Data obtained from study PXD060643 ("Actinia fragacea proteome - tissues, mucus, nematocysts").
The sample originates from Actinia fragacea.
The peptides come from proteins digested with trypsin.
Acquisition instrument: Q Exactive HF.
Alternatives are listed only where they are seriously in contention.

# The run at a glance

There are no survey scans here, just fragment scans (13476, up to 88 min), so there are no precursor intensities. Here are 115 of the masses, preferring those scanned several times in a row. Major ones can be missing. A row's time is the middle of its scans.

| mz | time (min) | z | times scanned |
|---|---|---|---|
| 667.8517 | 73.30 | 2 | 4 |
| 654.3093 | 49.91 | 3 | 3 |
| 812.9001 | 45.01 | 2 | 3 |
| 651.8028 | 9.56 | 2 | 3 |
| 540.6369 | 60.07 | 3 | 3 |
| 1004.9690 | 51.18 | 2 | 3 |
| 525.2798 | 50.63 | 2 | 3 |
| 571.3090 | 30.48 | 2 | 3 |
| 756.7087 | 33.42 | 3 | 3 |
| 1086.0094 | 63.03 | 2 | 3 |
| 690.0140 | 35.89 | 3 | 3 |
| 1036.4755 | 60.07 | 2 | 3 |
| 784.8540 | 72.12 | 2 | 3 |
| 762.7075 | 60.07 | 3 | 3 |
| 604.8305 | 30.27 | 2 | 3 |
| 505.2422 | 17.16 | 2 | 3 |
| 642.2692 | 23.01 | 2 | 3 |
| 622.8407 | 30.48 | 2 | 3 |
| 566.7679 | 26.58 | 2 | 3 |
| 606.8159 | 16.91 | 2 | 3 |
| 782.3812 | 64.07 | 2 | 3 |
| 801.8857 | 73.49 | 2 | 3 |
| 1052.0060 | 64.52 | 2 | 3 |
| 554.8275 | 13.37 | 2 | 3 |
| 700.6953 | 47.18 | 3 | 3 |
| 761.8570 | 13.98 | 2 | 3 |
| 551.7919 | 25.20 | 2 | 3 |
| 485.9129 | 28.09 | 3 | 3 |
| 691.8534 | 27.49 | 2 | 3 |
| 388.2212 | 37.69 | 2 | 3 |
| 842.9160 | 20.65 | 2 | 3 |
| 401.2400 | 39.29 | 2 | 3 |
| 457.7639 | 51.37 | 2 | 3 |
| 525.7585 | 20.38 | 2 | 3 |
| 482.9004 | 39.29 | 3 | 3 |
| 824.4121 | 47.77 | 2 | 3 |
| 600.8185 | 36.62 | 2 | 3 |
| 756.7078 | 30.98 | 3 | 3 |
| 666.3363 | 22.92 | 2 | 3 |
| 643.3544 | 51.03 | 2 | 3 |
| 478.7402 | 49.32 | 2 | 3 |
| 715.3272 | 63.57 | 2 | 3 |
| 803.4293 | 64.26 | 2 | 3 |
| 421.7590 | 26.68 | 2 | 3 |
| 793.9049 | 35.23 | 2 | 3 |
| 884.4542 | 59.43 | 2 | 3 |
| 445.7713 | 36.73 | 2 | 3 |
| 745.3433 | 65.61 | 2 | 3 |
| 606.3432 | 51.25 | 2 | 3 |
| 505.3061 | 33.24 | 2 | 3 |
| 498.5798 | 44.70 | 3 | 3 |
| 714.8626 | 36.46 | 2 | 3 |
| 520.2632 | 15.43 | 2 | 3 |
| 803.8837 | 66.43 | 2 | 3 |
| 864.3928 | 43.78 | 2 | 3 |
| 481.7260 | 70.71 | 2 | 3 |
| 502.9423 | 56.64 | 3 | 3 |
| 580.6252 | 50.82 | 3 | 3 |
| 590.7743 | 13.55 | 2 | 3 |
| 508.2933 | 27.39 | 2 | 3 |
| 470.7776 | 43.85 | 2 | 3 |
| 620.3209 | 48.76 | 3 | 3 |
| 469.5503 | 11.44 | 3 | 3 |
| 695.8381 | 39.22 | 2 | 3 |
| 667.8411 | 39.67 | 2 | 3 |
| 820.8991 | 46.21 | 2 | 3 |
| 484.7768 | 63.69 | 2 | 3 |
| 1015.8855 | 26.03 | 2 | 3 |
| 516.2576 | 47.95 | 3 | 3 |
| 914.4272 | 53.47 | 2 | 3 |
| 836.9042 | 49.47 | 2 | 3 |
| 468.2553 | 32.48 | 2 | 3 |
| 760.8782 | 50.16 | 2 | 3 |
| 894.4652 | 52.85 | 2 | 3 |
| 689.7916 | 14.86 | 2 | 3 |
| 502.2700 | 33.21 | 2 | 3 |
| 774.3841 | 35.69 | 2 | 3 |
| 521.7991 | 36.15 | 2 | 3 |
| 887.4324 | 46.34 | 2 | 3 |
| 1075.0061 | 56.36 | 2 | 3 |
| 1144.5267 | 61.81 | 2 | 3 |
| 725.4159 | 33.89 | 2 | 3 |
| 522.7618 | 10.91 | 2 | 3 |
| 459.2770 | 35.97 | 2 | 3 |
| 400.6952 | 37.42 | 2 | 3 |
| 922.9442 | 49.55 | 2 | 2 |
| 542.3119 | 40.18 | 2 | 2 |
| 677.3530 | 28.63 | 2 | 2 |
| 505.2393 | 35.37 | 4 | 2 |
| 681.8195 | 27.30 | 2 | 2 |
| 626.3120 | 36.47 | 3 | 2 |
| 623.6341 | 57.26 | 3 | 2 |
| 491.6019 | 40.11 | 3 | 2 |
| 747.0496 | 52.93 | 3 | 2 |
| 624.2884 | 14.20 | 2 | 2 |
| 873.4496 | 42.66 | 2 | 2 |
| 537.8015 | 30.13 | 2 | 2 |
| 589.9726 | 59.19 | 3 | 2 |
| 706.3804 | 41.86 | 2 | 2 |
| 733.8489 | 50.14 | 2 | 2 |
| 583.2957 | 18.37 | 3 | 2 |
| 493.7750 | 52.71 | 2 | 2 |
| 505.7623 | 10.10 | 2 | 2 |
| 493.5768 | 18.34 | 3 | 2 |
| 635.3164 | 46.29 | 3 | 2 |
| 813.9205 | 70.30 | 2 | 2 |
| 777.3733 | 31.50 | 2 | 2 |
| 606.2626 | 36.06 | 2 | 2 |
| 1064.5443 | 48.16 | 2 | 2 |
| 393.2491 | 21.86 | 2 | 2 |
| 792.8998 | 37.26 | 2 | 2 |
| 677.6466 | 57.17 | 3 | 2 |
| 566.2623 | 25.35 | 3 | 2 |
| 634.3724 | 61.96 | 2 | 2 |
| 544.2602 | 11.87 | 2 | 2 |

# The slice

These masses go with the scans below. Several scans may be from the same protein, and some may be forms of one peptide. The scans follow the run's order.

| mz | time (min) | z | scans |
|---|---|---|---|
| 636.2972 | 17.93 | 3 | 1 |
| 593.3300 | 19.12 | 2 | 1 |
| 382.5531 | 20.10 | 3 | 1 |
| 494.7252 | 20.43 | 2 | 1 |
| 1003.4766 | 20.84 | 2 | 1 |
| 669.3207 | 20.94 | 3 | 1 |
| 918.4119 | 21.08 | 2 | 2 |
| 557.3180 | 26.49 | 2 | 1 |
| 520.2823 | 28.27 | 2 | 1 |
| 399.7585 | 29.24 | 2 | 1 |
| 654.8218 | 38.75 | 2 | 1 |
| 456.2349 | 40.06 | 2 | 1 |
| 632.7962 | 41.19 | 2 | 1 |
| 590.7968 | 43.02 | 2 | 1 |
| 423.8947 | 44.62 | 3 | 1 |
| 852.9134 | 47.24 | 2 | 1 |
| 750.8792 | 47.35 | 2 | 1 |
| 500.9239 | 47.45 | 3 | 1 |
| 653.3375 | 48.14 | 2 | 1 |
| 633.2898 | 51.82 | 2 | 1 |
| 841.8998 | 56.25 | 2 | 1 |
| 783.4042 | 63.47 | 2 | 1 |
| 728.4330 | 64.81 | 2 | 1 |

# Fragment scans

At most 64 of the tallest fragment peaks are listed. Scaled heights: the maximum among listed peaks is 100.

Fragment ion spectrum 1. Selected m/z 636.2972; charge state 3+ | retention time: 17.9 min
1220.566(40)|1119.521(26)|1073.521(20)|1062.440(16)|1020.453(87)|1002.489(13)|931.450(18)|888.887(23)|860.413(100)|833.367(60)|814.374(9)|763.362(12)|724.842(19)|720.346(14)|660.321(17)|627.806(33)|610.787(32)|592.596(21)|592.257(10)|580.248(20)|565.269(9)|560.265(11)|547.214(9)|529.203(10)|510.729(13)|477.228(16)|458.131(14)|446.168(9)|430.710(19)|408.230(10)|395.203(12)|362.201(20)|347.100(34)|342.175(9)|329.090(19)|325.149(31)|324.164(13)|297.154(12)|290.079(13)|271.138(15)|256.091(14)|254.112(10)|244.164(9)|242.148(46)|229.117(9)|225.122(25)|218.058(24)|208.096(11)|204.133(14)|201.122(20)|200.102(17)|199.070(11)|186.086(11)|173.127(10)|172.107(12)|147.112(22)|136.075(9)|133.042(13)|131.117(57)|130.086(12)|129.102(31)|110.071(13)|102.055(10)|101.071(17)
Interpreted peaks: 147.112 y1+ +K, 204.133 y2+ +G, 362.201 y4+ +GT, 477.228 y5+ +D, 592.257 y6+ +D, 720.346 y7+ +K, 1020.453 y10+ +GQD, 510.729 y10++, 1119.521 y11+ +V, 560.265 y11++, 1220.566 y12+ +T, 610.787 y12++, 660.321 y13++ +V, 724.842 y14++ +E, 833.367 y16++ +GC[Carbamidomethyl], 242.148 b2+ +IQ, 129.102 y1-H2O+, 130.086 y1-NH3+, 888.887 y17-NH3++, 225.122 b2-NH3+, 329.090 int GC[Carbamidomethyl]E-H2O, 347.100 int GC[Carbamidomethyl]E, 446.168 int GC[Carbamidomethyl]EV, 101.071 imm Q, 102.055 imm E, 133.042 imm C(cam)
ID: IQGC[Carbamidomethyl]EVTVGQDKDDGTGK
Match probability: 0.99

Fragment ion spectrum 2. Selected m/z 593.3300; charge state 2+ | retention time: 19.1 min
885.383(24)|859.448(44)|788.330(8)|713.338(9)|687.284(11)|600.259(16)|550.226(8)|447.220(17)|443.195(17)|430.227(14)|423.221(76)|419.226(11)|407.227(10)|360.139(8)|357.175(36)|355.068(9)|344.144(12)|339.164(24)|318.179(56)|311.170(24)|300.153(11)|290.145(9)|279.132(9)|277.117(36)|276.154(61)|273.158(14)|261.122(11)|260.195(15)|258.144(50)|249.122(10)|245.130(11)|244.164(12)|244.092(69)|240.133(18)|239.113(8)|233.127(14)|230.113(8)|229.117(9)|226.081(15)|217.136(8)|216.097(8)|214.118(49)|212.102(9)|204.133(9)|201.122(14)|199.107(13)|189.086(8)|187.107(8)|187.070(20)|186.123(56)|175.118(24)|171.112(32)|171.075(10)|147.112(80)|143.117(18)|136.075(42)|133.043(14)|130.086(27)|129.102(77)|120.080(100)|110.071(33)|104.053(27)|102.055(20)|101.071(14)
Interpreted peaks: none made
ID: unassigned

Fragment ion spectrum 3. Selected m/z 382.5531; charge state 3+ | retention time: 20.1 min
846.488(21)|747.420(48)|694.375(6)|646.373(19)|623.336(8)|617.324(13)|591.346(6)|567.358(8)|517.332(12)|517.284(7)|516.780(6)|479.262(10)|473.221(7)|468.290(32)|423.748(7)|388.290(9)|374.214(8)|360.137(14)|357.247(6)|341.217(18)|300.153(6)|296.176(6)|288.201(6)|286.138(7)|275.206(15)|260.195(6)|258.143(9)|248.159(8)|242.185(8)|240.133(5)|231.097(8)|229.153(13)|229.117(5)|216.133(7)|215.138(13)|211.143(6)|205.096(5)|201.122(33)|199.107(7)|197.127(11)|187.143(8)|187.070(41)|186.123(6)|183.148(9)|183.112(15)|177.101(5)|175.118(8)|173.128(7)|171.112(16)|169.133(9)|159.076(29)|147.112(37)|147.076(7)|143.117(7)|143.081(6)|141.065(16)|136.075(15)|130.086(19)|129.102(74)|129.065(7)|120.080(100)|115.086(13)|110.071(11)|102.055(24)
Interpreted peaks: 147.112 y1+ +K, 275.206 y2+ +K, 388.290 y3+ +L, 517.332 y4+ +E, 646.373 y5+ +E, 747.420 y6+ +T, 374.214 y6++, 846.488 y7+ +V, 423.748 y7++, 516.780 y9++ +GE, 171.112 b2+ +LG, 300.153 b3+ +E, 129.102 y1-H2O+, 130.086 y1-NH3+, 479.262 y8-H2O++, 143.117 a2+, 286.138 int GEV, 360.137 int TEE, 473.221 int TEEL, 102.055 imm E, 517.284 y9++ isotope
ID: LGEVTEELKK
Match probability: 0.99

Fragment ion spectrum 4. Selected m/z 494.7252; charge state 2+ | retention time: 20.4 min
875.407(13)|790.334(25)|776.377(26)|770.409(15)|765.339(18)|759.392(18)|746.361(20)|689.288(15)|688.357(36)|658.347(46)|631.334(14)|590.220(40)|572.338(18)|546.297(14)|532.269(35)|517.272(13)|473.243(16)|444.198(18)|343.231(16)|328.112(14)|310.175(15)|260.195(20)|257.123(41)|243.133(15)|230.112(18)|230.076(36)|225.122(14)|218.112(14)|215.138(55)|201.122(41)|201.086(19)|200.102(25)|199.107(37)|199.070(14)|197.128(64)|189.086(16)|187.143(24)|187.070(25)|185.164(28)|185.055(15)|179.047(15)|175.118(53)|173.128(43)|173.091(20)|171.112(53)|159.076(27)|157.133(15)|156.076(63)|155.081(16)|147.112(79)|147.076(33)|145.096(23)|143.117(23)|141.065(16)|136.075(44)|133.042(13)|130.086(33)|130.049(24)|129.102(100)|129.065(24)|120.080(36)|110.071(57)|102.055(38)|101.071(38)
Interpreted peaks: 156.076 y1+ +H, 257.123 y2+ +T, 590.220 y5+ +SMD, 689.288 y6+ +V, 790.334 y7+ +T, 444.198 y8++ +P, 199.107 b2+ +TP, 171.112 a2+, 110.071 imm H
ID: TPTVSMDTH
Match probability: 0.99

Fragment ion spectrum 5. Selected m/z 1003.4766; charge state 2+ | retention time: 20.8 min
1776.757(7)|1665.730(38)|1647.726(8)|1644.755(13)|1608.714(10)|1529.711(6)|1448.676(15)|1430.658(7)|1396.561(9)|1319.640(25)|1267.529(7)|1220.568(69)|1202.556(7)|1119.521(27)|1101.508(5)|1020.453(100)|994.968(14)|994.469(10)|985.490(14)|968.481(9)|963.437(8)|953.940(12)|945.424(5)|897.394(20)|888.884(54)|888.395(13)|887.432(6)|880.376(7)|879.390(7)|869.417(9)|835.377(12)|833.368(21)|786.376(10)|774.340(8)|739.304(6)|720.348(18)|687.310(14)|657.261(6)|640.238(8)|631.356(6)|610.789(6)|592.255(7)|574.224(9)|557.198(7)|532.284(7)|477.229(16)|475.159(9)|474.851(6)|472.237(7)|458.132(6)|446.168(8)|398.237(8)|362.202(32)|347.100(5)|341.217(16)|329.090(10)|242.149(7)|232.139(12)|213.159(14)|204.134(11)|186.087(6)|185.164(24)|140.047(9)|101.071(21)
Against scan 1, this peptide measures about 99.07 Da heavier. Recurring here: scan 1's y5+, y6+, y7+, y10+, y11+, y12+, y12++ and y16++. Shifted by that mass: that scan's b2+ to 341.217 (b3+ here).
Interpreted peaks: 204.134 y2+ +GK, 362.202 y4+ +GT, 477.229 y5+ +D, 592.255 y6+ +D, 720.348 y7+ +K, 835.377 y8+ +D, 963.437 y9+ +Q, 1020.453 y10+ +G, 1119.521 y11+ +V, 1220.568 y12+ +T, 610.789 y12++, 1319.640 y13+ +V, 1448.676 y14+ +E, 1608.714 y15+ +C[Carbamidomethyl], 1665.730 y16+ +G, 833.368 y16++, 897.394 y17++ +Q, 953.940 y18++ +I, 213.159 b2+ +VI, 341.217 b3+ +Q, 398.237 b4+ +G, 687.310 b6+ +C[Carbamidomethyl]E, 786.376 b7+ +V, 887.432 b8+ +T, 1529.711 b14+, 1644.755 b15+ +D, 945.424 y9-H2O+, 1101.508 y11-H2O+, 1202.556 y12-H2O+, 1430.658 y14-H2O+, 1647.726 y16-H2O+, 1776.757 y17-NH3+, 888.395 y17-H2O++, 888.884 y17-NH3++, 869.417 b8-H2O+, 968.481 b9-H2O+, 185.164 a2+, 994.469 parent-H2O++, 994.968 parent-NH3++, 186.087 int QG, 242.149 int IQ, 329.090 int GC[Carbamidomethyl]E-H2O, 347.100 int GC[Carbamidomethyl]E, 446.168 int GC[Carbamidomethyl]EV, 475.159 int QGC[Carbamidomethyl]E, 101.071 imm Q
ID: VIQGC[Carbamidomethyl]EVTVGQDKDDGTGK
Match probability: 0.99

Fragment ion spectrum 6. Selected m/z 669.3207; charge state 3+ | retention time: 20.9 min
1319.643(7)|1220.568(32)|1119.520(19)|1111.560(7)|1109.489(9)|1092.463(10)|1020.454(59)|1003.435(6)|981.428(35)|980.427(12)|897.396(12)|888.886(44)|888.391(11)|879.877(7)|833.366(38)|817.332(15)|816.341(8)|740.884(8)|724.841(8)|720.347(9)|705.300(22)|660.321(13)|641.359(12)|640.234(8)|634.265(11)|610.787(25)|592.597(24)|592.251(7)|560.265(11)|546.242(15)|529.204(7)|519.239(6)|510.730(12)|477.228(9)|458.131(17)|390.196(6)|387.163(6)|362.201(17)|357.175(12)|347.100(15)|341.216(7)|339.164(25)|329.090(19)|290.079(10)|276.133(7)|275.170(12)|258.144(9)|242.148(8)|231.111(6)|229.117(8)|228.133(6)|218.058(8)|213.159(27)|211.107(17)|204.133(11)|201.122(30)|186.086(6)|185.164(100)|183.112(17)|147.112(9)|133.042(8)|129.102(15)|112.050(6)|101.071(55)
Same neutral mass as scan 5, in a different charge state and at about the same time. Recurring here: scan 5's y7+, y10+, y11+, y12+, y12++, y13+, y16++ and y17++.
Interpreted peaks: 147.112 y1+ +K, 204.133 y2+ +G, 362.201 y4+ +GT, 477.228 y5+ +D, 592.251 y6+ +D, 720.347 y7+ +K, 1020.454 y10+ +GQD, 510.730 y10++, 1119.520 y11+ +V, 560.265 y11++, 1220.568 y12+ +T, 610.787 y12++, 1319.643 y13+ +V, 660.321 y13++, 724.841 y14++ +E, 833.366 y16++ +GC[Carbamidomethyl], 897.396 y17++ +Q, 213.159 b2+ +VI, 341.216 b3+ +Q, 129.102 y1-H2O+, 1003.435 y10-NH3+, 888.391 y17-H2O++, 888.886 y17-NH3++, 185.164 a2+, 183.112 int VT-H2O, 186.086 int QG, 201.122 int VT, 218.058 int GC[Carbamidomethyl], 242.148 int IQ, 258.144 int TVG, 290.079 int C[Carbamidomethyl]E, 329.090 int GC[Carbamidomethyl]E-H2O, 347.100 int GC[Carbamidomethyl]E, 101.071 imm Q, 133.042 imm C(cam)
ID: VIQGC[Carbamidomethyl]EVTVGQDKDDGTGK
Match probability: 0.99
Likely also present: EVQFQADEDQK [z=2] - 229.117 b2+, 275.170 y2+, 357.175 b3+, 390.196 y3+, 519.239 y4+, 634.265 y5+, 705.300 y6+, 980.427 y8+

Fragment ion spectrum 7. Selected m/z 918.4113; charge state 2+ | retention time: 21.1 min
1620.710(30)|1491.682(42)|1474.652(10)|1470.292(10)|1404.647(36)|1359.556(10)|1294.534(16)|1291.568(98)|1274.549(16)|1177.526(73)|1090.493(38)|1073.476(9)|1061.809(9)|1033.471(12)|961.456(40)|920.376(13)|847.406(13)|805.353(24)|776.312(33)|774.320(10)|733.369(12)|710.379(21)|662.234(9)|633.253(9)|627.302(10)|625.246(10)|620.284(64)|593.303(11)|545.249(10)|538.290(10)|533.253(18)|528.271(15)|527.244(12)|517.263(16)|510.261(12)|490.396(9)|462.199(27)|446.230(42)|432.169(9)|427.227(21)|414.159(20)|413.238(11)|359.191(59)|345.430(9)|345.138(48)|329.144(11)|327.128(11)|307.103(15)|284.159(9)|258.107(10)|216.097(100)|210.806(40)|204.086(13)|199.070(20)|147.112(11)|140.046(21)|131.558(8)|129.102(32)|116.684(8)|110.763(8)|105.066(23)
Interpreted peaks: 147.112 y1+ +K, 359.191 y3+ +PD, 533.253 y5+ +SS, 620.284 y6+ +S, 733.369 y7+ +L, 847.406 y8+ +N, 961.456 y9+ +N, 1090.493 y10+ +E, 1177.526 y11+ +S, 1291.568 y12+ +N, 1404.647 y13+ +L, 1491.682 y14+ +S, 1620.710 y15+ +E, 216.097 b2+ +SQ, 345.138 b3+ +E, 432.169 b4+ +S, 545.249 b5+ +L, 129.102 y1-H2O+, 1073.476 y10-NH3+, 1274.549 y12-NH3+, 1474.652 y14-NH3+, 199.070 b2-NH3+, 327.128 b3-H2O+, 414.159 b4-H2O+, 527.244 b5-H2O+, 258.107 int QE
ID: SQESLNSENNLSSSPDK
Match probability: 0.90

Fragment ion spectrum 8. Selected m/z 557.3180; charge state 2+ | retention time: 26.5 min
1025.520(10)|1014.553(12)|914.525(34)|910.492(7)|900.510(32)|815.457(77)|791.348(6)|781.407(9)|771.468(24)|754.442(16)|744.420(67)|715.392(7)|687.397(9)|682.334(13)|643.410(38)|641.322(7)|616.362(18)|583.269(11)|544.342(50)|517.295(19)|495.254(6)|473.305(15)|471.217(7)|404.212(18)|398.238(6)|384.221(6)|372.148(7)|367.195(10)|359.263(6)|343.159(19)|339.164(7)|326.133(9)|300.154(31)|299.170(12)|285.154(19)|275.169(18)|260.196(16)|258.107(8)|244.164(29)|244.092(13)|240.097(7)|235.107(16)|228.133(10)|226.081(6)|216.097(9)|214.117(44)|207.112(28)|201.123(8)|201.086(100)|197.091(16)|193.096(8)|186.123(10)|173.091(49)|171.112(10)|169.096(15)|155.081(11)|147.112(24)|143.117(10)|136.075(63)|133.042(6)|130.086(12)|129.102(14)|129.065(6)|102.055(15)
Interpreted peaks: 147.112 y1+ +K, 260.196 y2+ +I, 359.263 y3+ +V, 473.305 y4+ +N, 544.342 y5+ +A, 643.410 y6+ +V, 771.468 y7+ +Q, 900.510 y8+ +E, 1014.553 y9+ +N, 214.117 b2+ +VN, 343.159 b3+ +E, 471.217 b4+ +Q, 641.322 b6+ +VA, 129.102 y1-H2O+, 130.086 y1-NH3+, 754.442 y7-NH3+, 197.091 b2-NH3+, 326.133 b3-NH3+, 186.123 a2+, 285.154 int VAN, 299.170 int QVA, 372.148 int NEQ, 384.221 int VANV, 398.238 int ANVI, 102.055 imm E
ID: VNEQVANVIK
Match probability: 0.99

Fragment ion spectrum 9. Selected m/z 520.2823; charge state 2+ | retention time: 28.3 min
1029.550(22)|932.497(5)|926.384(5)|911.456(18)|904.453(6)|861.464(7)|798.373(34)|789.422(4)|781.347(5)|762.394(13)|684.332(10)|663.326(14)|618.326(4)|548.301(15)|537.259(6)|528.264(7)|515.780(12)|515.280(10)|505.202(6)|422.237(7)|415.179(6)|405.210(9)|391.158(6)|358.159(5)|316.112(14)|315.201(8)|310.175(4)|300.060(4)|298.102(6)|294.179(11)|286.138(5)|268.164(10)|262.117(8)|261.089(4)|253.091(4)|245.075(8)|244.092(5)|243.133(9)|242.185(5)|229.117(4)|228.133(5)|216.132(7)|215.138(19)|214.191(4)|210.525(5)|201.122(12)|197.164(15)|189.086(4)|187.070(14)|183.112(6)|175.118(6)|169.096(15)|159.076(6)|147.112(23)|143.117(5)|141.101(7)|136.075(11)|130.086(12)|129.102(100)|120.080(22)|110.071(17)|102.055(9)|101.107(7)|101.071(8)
Interpreted peaks: 147.112 y1+ +K, 294.179 y2+ +F, 422.237 y3+ +Q, 537.259 y4+ +D, 684.332 y5+ +F, 798.373 y6+ +N, 911.456 y7+ +I, 242.185 b2+ +KI, 618.326 b5+ +NFD, 129.102 y1-H2O+, 130.086 y1-NH3+, 405.210 y3-NH3+, 781.347 y6-NH3+, 101.107 a1+, 214.191 a2+, 391.158 int FDQ, 505.202 int NFDQ, 101.071 imm Q, 120.080 imm F
ID: KINFDQFK
Match probability: 0.99

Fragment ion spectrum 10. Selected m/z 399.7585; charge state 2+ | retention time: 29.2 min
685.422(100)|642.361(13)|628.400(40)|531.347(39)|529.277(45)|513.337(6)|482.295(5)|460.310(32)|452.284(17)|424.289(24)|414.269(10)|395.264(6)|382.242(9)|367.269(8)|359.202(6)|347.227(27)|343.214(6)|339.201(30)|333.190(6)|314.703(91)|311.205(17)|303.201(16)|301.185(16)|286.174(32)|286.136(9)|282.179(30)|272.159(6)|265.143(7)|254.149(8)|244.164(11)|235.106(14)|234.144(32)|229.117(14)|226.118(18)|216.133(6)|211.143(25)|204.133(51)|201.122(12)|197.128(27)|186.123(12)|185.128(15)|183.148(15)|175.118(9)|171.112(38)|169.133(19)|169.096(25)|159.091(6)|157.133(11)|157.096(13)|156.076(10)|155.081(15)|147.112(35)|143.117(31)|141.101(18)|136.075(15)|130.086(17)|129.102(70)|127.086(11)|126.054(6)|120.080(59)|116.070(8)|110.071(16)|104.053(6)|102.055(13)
Interpreted peaks: 147.112 y1+ +K, 347.227 y3+ +VT, 460.310 y4+ +L, 531.347 y5+ +A, 628.400 y6+ +P, 314.703 y6++, 685.422 y7+ +G, 343.214 y7++, 171.112 b2+ +LG, 339.201 b4+ +PA, 452.284 b5+ +L, 129.102 y1-H2O+, 130.086 y1-NH3+, 513.337 y5-H2O+, 143.117 a2+, 311.205 a4+, 424.289 a5+, 226.118 int GPA, 282.179 int PAL, 482.295 int PALVT
ID: LGPALVTK
Match probability: 0.99

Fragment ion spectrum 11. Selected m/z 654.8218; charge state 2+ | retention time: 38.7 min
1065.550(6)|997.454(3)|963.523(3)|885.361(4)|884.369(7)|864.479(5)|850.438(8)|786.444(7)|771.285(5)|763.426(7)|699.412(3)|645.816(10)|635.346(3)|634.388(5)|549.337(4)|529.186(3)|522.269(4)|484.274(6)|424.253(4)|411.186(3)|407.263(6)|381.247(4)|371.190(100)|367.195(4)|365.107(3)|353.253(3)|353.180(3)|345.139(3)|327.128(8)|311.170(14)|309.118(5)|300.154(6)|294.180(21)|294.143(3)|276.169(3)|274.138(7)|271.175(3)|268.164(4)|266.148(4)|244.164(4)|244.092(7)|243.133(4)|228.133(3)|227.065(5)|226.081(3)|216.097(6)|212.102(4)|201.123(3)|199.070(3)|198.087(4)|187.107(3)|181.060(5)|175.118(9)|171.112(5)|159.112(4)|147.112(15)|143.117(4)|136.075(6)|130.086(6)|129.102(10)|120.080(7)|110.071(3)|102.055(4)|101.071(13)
Interpreted peaks: 147.112 y1+ +K, 294.180 y2+ +F, 407.263 y3+ +I, 634.388 y5+ +NL, 763.426 y6+ +E, 864.479 y7+ +T, 1065.550 y9+ +SN, 244.092 b2+ +QD, 129.102 y1-H2O+, 130.086 y1-NH3+, 276.169 y2-H2O+, 226.081 b2-H2O+, 227.065 b2-NH3+, 529.186 b5-NH3+, 771.285 b7-H2O+, 884.369 b8-H2O+, 885.361 b8-NH3+, 997.454 b9-H2O+, 101.071 a1+, 216.097 a2+, 645.816 parent-H2O++, 102.055 imm E, 120.080 imm F
ID: QDSNTENLIFK
Match probability: 0.99
Likely also present: ESQLSQISM[Oxidation]LR [z=2] - 175.118 y1+, 345.139 b3+, 522.269 y4+, 635.346 y5+, 850.438 y7+, 963.523 y8+

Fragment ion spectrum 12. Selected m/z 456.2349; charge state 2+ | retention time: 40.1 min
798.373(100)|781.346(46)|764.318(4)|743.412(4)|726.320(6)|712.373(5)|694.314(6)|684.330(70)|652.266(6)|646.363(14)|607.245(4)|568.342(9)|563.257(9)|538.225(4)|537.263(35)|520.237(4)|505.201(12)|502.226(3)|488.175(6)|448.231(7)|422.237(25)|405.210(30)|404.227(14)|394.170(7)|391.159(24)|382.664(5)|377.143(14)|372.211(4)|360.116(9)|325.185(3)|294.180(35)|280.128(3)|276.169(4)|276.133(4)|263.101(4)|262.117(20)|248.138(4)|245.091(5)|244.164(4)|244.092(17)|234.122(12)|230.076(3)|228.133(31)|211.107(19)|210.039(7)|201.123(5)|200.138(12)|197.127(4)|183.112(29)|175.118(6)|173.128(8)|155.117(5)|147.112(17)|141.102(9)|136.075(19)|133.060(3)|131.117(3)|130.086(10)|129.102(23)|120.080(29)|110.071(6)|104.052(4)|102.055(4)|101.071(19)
Compared with scan 9, this peptide measures about 128.09 Da lighter. Shared peaks include that scan's y1+, y2+, y3+, y4+, y5+ and y6+.
Interpreted peaks: 147.112 y1+ +K, 294.180 y2+ +F, 422.237 y3+ +Q, 537.263 y4+ +D, 684.330 y5+ +F, 798.373 y6+ +N, 228.133 b2+ +IN, 129.102 y1-H2O+, 130.086 y1-NH3+, 276.169 y2-H2O+, 404.227 y3-H2O+, 405.210 y3-NH3+, 520.237 y4-NH3+, 781.346 y6-NH3+, 211.107 b2-NH3+, 200.138 a2+, 234.122 int NF-CO, 244.092 int DQ, 248.138 int QF-CO, 262.117 int NF, 263.101 int FD, 276.133 int QF, 377.143 int NFD, 391.159 int FDQ, 505.201 int NFDQ, 538.225 int FDQF, 101.071 imm Q, 120.080 imm F
ID: INFDQFK
Match probability: 0.99

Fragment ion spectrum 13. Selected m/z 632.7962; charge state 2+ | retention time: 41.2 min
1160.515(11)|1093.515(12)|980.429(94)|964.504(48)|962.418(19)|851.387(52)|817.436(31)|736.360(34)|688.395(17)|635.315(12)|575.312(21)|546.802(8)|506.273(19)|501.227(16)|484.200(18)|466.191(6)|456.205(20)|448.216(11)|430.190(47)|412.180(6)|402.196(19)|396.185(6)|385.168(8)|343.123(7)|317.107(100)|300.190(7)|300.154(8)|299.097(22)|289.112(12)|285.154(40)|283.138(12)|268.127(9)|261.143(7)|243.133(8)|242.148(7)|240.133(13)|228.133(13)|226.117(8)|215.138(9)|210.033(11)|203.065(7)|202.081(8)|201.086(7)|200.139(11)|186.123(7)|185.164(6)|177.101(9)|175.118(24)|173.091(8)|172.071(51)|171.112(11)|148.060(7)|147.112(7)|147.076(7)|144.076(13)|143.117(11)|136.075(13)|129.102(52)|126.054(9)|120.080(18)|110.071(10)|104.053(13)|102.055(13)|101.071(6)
Interpreted peaks: 175.118 y1+ +R, 506.273 y4+ +SML, 635.315 y5+ +E, 736.360 y6+ +T, 851.387 y7+ +D, 980.429 y8+ +E, 1093.515 y9+ +L, 172.071 b2+ +NG, 285.154 b3+ +L, 962.418 y8-H2O+, 268.127 b3-NH3+, 396.185 b4-H2O+, 144.076 a2+, 300.154 int GLE, 102.055 imm E, 104.053 imm M
ID: NGLEDTESMLR
Match probability: 0.99

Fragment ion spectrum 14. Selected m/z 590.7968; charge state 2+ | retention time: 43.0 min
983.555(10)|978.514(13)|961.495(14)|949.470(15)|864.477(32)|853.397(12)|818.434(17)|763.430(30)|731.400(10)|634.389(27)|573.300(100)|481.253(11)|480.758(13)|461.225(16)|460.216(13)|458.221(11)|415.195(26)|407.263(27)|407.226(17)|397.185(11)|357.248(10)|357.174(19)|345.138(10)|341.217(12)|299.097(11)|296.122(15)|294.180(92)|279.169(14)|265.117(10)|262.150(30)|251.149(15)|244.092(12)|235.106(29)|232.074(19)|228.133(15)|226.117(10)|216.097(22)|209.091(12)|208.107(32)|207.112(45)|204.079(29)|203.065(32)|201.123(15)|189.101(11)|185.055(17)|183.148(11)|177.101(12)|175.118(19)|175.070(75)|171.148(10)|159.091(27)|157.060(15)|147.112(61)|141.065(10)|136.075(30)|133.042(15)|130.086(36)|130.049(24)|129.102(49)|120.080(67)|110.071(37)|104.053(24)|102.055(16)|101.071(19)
Relative to scan 11, the neutral mass is about 128.05 Da lighter. Recurring here: scan 11's y1+, y2+, y3+, y5+, y6+ and y7+.
Interpreted peaks: 147.112 y1+ +K, 294.180 y2+ +F, 407.263 y3+ +I, 634.389 y5+ +NL, 763.430 y6+ +E, 864.477 y7+ +T, 978.514 y8+ +N, 203.065 b2+ +DS, 129.102 y1-H2O+, 130.086 y1-NH3+, 961.495 y8-NH3+, 480.758 y8-H2O++, 481.253 y8-NH3++, 185.055 b2-H2O+, 299.097 b3-H2O+, 175.070 a2+, 341.217 int NLI, 345.138 int NTE, 357.174 int ENL, 458.221 int TENL, 102.055 imm E, 120.080 imm F
ID: DSNTENLIFK
Match probability: 0.99

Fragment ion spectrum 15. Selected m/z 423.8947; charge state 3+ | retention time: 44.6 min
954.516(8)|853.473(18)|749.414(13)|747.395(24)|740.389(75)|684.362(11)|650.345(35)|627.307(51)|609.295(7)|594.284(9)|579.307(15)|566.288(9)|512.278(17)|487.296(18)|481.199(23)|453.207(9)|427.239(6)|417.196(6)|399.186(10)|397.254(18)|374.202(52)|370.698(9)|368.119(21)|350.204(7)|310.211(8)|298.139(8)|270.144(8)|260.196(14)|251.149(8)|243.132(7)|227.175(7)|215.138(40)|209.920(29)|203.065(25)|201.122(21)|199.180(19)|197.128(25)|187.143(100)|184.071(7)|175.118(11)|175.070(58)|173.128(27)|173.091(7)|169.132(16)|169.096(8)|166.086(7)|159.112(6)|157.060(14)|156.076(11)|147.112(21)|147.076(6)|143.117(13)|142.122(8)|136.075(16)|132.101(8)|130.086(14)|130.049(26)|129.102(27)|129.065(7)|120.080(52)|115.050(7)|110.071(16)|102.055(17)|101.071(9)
Interpreted peaks: 147.112 y1+ +K, 260.196 y2+ +L, 397.254 y3+ +H, 512.278 y4+ +D, 627.307 y5+ +D, 740.389 y6+ +I, 370.698 y6++, 853.473 y7+ +L, 427.239 y7++, 954.516 y8+ +T, 203.065 b2+ +DS, 417.196 b4+ +LT, 129.102 y1-H2O+, 130.086 y1-NH3+, 609.295 y5-H2O+, 298.139 b3-H2O+, 399.186 b4-H2O+, 175.070 a2+, 368.119 int DDH, 481.199 int IDDH, 110.071 imm H
ID: DSLTLIDDHLK
Match probability: 0.99

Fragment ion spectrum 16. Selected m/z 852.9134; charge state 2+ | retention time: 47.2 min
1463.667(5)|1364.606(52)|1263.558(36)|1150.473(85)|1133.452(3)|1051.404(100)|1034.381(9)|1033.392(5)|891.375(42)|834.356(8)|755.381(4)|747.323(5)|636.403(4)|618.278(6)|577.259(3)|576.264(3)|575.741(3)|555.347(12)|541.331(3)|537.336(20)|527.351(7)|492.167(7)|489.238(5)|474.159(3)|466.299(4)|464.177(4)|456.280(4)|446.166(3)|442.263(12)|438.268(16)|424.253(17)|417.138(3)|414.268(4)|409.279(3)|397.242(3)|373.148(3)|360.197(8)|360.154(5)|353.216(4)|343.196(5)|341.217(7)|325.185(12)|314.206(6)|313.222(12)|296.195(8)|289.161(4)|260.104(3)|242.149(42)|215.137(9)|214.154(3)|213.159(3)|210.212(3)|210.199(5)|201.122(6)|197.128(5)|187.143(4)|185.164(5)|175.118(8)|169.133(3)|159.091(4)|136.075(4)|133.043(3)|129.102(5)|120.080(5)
Interpreted peaks: none made
ID: none found

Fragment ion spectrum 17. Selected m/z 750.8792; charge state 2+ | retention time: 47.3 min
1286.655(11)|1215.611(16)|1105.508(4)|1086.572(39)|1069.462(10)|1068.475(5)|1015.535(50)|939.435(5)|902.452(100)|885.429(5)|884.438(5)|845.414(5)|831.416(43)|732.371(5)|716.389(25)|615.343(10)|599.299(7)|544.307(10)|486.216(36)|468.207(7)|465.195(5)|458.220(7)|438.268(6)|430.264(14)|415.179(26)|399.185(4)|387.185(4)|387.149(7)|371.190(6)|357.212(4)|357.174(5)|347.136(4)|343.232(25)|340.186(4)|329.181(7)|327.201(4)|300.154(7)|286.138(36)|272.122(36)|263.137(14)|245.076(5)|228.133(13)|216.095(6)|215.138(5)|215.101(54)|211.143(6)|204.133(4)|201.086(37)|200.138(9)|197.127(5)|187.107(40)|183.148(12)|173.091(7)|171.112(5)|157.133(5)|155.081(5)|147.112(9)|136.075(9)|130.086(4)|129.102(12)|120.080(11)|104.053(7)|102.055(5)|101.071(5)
Interpreted peaks: 147.112 y1+ +K, 343.232 y3+ +PV, 430.264 y4+ +S, 544.307 y5+ +N, 615.343 y6+ +A, 716.389 y7+ +T, 831.416 y8+ +D, 902.452 y9+ +A, 1015.535 y10+ +I, 1086.572 y11+ +A, 1215.611 y12+ +E, 1286.655 y13+ +A, 215.101 b2+ +DV, 286.138 b3+ +A, 415.179 b4+ +E, 486.216 b5+ +A, 599.299 b6+ +I, 129.102 y1-H2O+, 130.086 y1-NH3+, 884.438 y9-H2O+, 885.429 y9-NH3+, 468.207 b5-H2O+, 939.435 b10-H2O+, 187.107 a2+, 387.185 a4+, 458.220 a5+, 155.081 int TA-H2O, 171.112 int VA, 173.091 int TA, 197.127 int PV, 201.086 int AE, 272.122 int AEA, 300.154 int VAE, 371.190 int VAEA, 102.055 imm E
ID: DVAEAIADTANSPVK
Match probability: 0.99

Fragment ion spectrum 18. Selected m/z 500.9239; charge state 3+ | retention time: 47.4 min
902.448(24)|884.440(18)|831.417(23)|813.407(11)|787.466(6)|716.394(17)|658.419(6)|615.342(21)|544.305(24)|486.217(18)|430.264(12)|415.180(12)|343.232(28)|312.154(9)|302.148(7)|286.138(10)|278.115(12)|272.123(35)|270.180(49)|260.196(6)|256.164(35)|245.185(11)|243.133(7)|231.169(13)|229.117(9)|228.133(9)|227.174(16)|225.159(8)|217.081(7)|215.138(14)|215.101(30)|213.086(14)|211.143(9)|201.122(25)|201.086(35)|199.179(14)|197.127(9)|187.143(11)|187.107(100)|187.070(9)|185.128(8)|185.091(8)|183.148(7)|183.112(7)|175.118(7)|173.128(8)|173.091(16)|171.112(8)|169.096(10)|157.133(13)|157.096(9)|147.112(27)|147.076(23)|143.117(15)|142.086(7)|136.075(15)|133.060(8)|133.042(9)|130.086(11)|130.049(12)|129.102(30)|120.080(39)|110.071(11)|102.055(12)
Same neutral mass as scan 17, in a different charge state and at about the same time. Shared peaks include scan 17's y1+, y3+, y4+, y5+, y6+, y7+, y8+ and y9+.
Interpreted peaks: 147.112 y1+ +K, 343.232 y3+ +PV, 430.264 y4+ +S, 544.305 y5+ +N, 615.342 y6+ +A, 716.394 y7+ +T, 831.417 y8+ +D, 902.448 y9+ +A, 215.101 b2+ +DV, 286.138 b3+ +A, 415.180 b4+ +E, 486.217 b5+ +A, 129.102 y1-H2O+, 130.086 y1-NH3+, 813.407 y8-H2O+, 884.440 y9-H2O+, 187.107 a2+, 256.164 int AIA, 272.123 int AEA, 102.055 imm E
ID: DVAEAIADTANSPVK
Match probability: 0.99

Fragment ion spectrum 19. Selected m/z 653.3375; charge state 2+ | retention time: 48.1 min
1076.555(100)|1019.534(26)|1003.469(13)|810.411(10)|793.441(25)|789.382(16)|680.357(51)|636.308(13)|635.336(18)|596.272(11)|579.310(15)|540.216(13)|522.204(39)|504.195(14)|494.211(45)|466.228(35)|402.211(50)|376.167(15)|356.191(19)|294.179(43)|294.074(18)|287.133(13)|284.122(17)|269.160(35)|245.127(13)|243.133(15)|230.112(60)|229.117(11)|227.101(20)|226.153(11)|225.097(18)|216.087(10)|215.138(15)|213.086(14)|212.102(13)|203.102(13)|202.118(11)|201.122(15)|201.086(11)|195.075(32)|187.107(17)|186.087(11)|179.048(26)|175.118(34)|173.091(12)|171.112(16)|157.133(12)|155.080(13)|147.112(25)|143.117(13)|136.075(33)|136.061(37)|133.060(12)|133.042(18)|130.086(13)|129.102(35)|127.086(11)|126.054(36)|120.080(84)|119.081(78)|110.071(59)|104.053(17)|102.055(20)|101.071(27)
Interpreted peaks: 147.112 y1+ +K, 294.179 y2+ +F, 466.228 y4+ +GD, 579.310 y5+ +I, 680.357 y6+ +T, 793.441 y7+ +I, 1019.534 y9+ +PE, 1076.555 y10+ +G, 230.112 b2+ +TQ, 287.133 b3+ +G, 129.102 y1-H2O+, 130.086 y1-NH3+, 212.102 b2-H2O+, 213.086 b2-NH3+, 202.118 a2+, 284.122 int GPE, 101.071 imm Q, 102.055 imm E, 120.080 imm F
ID: TQGPEITIGDFK
Match probability: 0.99

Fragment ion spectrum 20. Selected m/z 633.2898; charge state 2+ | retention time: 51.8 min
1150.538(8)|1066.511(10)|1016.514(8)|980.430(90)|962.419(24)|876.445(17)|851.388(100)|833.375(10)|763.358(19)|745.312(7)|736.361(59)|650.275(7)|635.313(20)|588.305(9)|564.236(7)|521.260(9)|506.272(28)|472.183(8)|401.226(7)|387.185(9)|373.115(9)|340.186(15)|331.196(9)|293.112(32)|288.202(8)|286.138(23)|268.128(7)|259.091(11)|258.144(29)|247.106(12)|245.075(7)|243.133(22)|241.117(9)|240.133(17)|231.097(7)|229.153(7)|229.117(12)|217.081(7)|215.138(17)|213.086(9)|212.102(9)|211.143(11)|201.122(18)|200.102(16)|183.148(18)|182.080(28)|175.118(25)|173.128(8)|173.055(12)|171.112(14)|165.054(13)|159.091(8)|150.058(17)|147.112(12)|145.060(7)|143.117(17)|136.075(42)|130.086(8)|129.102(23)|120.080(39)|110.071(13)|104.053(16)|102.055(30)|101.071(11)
Compared with scan 13, the neutral mass is about 0.99 Da heavier. Shared peaks include that scan's y1+, y4+, y5+, y6+, y7+ and y8+. Shifted by that mass: scan 13's b2+ to 173.055, b3+ to 286.138.
Interpreted peaks: 175.118 y1+ +R, 288.202 y2+ +L, 506.272 y4+ +SM, 635.313 y5+ +E, 736.361 y6+ +T, 851.388 y7+ +D, 980.430 y8+ +E, 1150.538 y10+ +GL, 173.055 b2+ +N[Deamidated]G, 286.138 b3+ +L, 833.375 y7-H2O+, 962.419 y8-H2O+, 268.128 b3-H2O+, 145.060 a2+, 258.144 a3+, 143.117 int GL-CO, 171.112 int GL, 213.086 int TE-H2O, 215.138 int LE-CO, 217.081 int DT, 231.097 int TE, 243.133 int LE, 245.075 int ED, 102.055 imm E, 104.053 imm M
ID: N[Deamidated]GLEDTESMLR
Match probability: 0.99

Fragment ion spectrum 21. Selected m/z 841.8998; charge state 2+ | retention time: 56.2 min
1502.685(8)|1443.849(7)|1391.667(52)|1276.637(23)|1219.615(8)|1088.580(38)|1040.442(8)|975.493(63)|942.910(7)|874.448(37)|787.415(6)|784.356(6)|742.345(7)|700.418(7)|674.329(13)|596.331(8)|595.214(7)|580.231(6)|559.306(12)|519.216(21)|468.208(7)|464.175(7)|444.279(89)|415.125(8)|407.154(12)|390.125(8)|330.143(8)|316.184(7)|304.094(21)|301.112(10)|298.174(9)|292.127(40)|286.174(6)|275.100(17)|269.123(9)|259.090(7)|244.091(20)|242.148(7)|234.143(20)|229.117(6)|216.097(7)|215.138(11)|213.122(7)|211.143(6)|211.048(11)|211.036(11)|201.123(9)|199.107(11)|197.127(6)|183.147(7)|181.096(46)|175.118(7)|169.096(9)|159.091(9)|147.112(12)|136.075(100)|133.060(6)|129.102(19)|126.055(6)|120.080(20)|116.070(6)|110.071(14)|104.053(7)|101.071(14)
Interpreted peaks: 147.112 y1+ +K, 234.143 y2+ +S, 444.279 y4+ +PL, 559.306 y5+ +D, 674.329 y6+ +D, 787.415 y7+ +L, 874.448 y8+ +S, 975.493 y9+ +T, 1088.580 y10+ +I, 1219.615 y11+ +M, 1276.637 y12+ +G, 1391.667 y13+ +D, 292.127 b2+ +YQ, 407.154 b3+ +D, 464.175 b4+ +G, 595.214 b5+ +M, 129.102 y1-H2O+, 1502.685 y14-NH3+, 275.100 b2-NH3+, 390.125 b3-NH3+, 183.147 int PL-CO, 197.127 int IT-H2O, 201.123 int SL, 211.143 int PL, 215.138 int IT, 216.097 int QD-CO, 229.117 int LD, 244.091 int QD, 298.174 int PLS, 301.112 int QDG, 304.094 int DGM, 101.071 imm Q, 104.053 imm M, 136.075 imm Y
ID: YQDGMITSLDDPLSK
Match probability: 0.99

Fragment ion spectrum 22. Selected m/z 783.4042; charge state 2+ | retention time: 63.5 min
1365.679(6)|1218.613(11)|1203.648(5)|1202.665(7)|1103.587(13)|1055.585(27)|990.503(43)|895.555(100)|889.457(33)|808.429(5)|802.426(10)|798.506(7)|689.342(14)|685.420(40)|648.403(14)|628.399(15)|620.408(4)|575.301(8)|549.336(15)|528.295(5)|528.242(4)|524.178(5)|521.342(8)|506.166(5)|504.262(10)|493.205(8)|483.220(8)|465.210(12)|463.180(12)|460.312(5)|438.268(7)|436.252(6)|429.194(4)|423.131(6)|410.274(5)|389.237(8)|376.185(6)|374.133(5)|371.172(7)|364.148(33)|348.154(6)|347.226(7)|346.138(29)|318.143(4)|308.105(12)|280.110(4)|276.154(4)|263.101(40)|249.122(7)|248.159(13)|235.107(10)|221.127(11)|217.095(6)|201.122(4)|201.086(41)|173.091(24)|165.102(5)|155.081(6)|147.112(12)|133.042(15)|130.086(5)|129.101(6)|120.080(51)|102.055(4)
Relative to scan 10, this peptide measures about 767.29 Da heavier. Recurring here: that scan's y1+, y3+, y4+, y6+ and y7+.
Interpreted peaks: 147.112 y1+ +K, 248.159 y2+ +T, 347.226 y3+ +V, 460.312 y4+ +L, 628.399 y6+ +PA, 685.420 y7+ +G, 798.506 y8+ +L, 895.555 y9+ +P, 1055.585 y10+ +C[Carbamidomethyl], 528.295 y10++, 263.101 b2+ +FD, 364.148 b3+ +T, 129.101 y1-H2O+, 130.086 y1-NH3+, 346.138 b3-H2O+, 493.205 b4-H2O+, 235.107 a2+, 155.081 int GP, 201.122 int VT, 221.127 int TF-CO, 249.122 int TF, 280.110 int FC[Carbamidomethyl]-CO, 308.105 int FC[Carbamidomethyl], 371.172 int C[Carbamidomethyl]PL, 436.252 int PLGPA, 524.178 int DTFC[Carbamidomethyl], 549.336 int PLGPAL, 120.080 imm F, 133.042 imm C(cam)
ID: FDTFC[Carbamidomethyl]PLGPALVTK
Match probability: 0.99

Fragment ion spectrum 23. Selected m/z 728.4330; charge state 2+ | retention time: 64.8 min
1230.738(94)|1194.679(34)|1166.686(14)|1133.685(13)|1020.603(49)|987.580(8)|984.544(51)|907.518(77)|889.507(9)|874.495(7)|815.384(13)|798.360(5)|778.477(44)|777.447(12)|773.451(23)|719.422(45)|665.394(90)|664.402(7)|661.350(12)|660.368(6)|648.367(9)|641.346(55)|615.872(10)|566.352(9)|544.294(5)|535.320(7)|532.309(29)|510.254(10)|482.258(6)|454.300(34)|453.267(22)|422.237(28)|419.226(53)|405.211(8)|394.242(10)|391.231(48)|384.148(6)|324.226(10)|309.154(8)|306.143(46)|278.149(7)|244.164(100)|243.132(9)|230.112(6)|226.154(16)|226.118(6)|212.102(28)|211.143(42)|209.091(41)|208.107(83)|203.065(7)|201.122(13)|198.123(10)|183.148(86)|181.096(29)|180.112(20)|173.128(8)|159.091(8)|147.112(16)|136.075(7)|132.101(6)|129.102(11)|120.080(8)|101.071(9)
Interpreted peaks: 147.112 y1+ +K, 244.164 y2+ +P, 454.300 y4+ +PL, 665.394 y6+ +PN, 778.477 y7+ +L, 907.518 y8+ +E, 1020.603 y9+ +L, 1133.685 y10+ +L, 1230.738 y11+ +P, 615.872 y11++, 664.402 y12++ +P, 226.118 b2+ +QP, 129.102 y1-H2O+, 226.154 y2-H2O+, 648.367 y6-NH3+, 889.507 y8-H2O+, 208.107 b2-H2O+, 209.091 b2-NH3+, 306.143 b3-NH3+, 419.226 b4-NH3+, 532.309 b5-NH3+, 660.368 b6-H2O+, 661.350 b6-NH3+, 773.451 b7-H2O+, 984.544 b9-H2O+, 1194.679 b11-H2O+, 101.071 a1+, 198.123 a2+, 719.422 parent-H2O++, 183.148 int PL-CO, 211.143 int PL, 212.102 int PN, 243.132 int LE, 309.154 int PNP, 324.226 int PLL, 422.237 int LPNP, 453.267 int PLLE, 566.352 int PLLEL
ID: QPPLLELPNPLPK
Match probability: 0.99

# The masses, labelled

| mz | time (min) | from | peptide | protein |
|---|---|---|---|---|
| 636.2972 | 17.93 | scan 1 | IQGC[Carbamidomethyl]EVTVGQDKDDGTGK | ES1 protein homolog, mitochondrial-like (A0A6P8HR42) |
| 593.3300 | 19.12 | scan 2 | unknown | - |
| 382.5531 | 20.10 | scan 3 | LGEVTEELKK | Ribosome-binding protein 1-like (A0A6P8IH09) |
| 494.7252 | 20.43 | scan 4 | TPTVSMDTH | Ribosome-binding protein 1-like (A0A6P8IH09) |
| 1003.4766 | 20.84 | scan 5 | VIQGC[Carbamidomethyl]EVTVGQDKDDGTGK | ES1 protein homolog, mitochondrial-like (A0A6P8HR42) |
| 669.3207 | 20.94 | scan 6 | VIQGC[Carbamidomethyl]EVTVGQDKDDGTGK | ES1 protein homolog, mitochondrial-like (A0A6P8HR42) |
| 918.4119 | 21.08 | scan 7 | SQESLNSENNLSSSPDK | Ribosome-binding protein 1-like (A0A6P8IH09) |
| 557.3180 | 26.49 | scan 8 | VNEQVANVIK | ES1 protein homolog, mitochondrial-like (A0A6P8HR42) |
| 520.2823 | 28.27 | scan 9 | KINFDQFK | Tubulin polymerization-promoting protein family member 2-like (A0A6P8I5G1) |
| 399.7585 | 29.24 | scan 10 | LGPALVTK | Fumarylacetoacetate hydrolase domain-containing protein 2-like (A0A6P8IKK9) |
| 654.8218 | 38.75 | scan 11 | QDSNTENLIFK | Fumarylacetoacetate hydrolase domain-containing protein 2-like (A0A6P8IKK9) |
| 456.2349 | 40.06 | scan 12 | INFDQFK | Tubulin polymerization-promoting protein family member 2-like (A0A6P8I5G1) |
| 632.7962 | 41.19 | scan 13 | NGLEDTESMLR | Ribosome-binding protein 1-like (A0A6P8IH09) |
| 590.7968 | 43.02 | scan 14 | DSNTENLIFK | Fumarylacetoacetate hydrolase domain-containing protein 2-like (A0A6P8IKK9) |
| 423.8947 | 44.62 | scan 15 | DSLTLIDDHLK | Beta-lactamase-like 1 (A0A6P8HVZ4) |
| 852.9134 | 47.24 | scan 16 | unknown | - |
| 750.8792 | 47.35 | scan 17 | DVAEAIADTANSPVK | Ribosome-binding protein 1-like (A0A6P8IH09) |
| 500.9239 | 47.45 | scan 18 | DVAEAIADTANSPVK | Ribosome-binding protein 1-like (A0A6P8IH09) |
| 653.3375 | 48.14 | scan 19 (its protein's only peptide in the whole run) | TQGPEITIGDFK | Uncharacterized protein LOC116288498 isoform X1 (A0A6P8HF14) (rests on one peptide) |
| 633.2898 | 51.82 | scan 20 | N[Deamidated]GLEDTESMLR | Ribosome-binding protein 1-like (A0A6P8IH09) |
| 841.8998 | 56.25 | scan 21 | YQDGMITSLDDPLSK | Beta-lactamase-like 1 (A0A6P8HVZ4) |
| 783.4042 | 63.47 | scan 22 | FDTFC[Carbamidomethyl]PLGPALVTK | Fumarylacetoacetate hydrolase domain-containing protein 2-like (A0A6P8IKK9) |
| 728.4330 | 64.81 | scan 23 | QPPLLELPNPLPK | Beta-lactamase-like 1 (A0A6P8HVZ4) |

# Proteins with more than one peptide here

- Scans 1, 5, 6 and 8: 3 peptides of ES1 protein homolog, mitochondrial-like (LOC116292009, A0A6P8HR42, Actinia tenebrosa). These scans cover residues 137-146 and 168-186 of its 250 residues.
- Scans 3, 4, 7, 13, 17, 18 and 20: 5 peptides of Ribosome-binding protein 1-like (LOC116301044, A0A6P8IH09, Actinia tenebrosa). These scans cover residues 453-462, 577-585, 816-826, 1005-1021 and 1088-1102 of its 1109 residues.
- Scans 9 and 12: 2 peptides of Tubulin polymerization-promoting protein family member 2-like (LOC116298759, A0A6P8I5G1, Actinia tenebrosa). These scans cover residues 66-73 of its 171 residues.
- Scans 10, 11, 14 and 22: 4 peptides of Fumarylacetoacetate hydrolase domain-containing protein 2-like (LOC116302201, A0A6P8IKK9, Actinia tenebrosa). These scans cover residues 183-196 and 217-227 of its 288 residues.
- Scans 15, 21 and 23: 3 peptides of Beta-lactamase-like 1 (LOC116296668, A0A6P8HVZ4, Actinia tenebrosa). These scans cover residues 66-78, 82-92 and 155-169 of its 583 residues.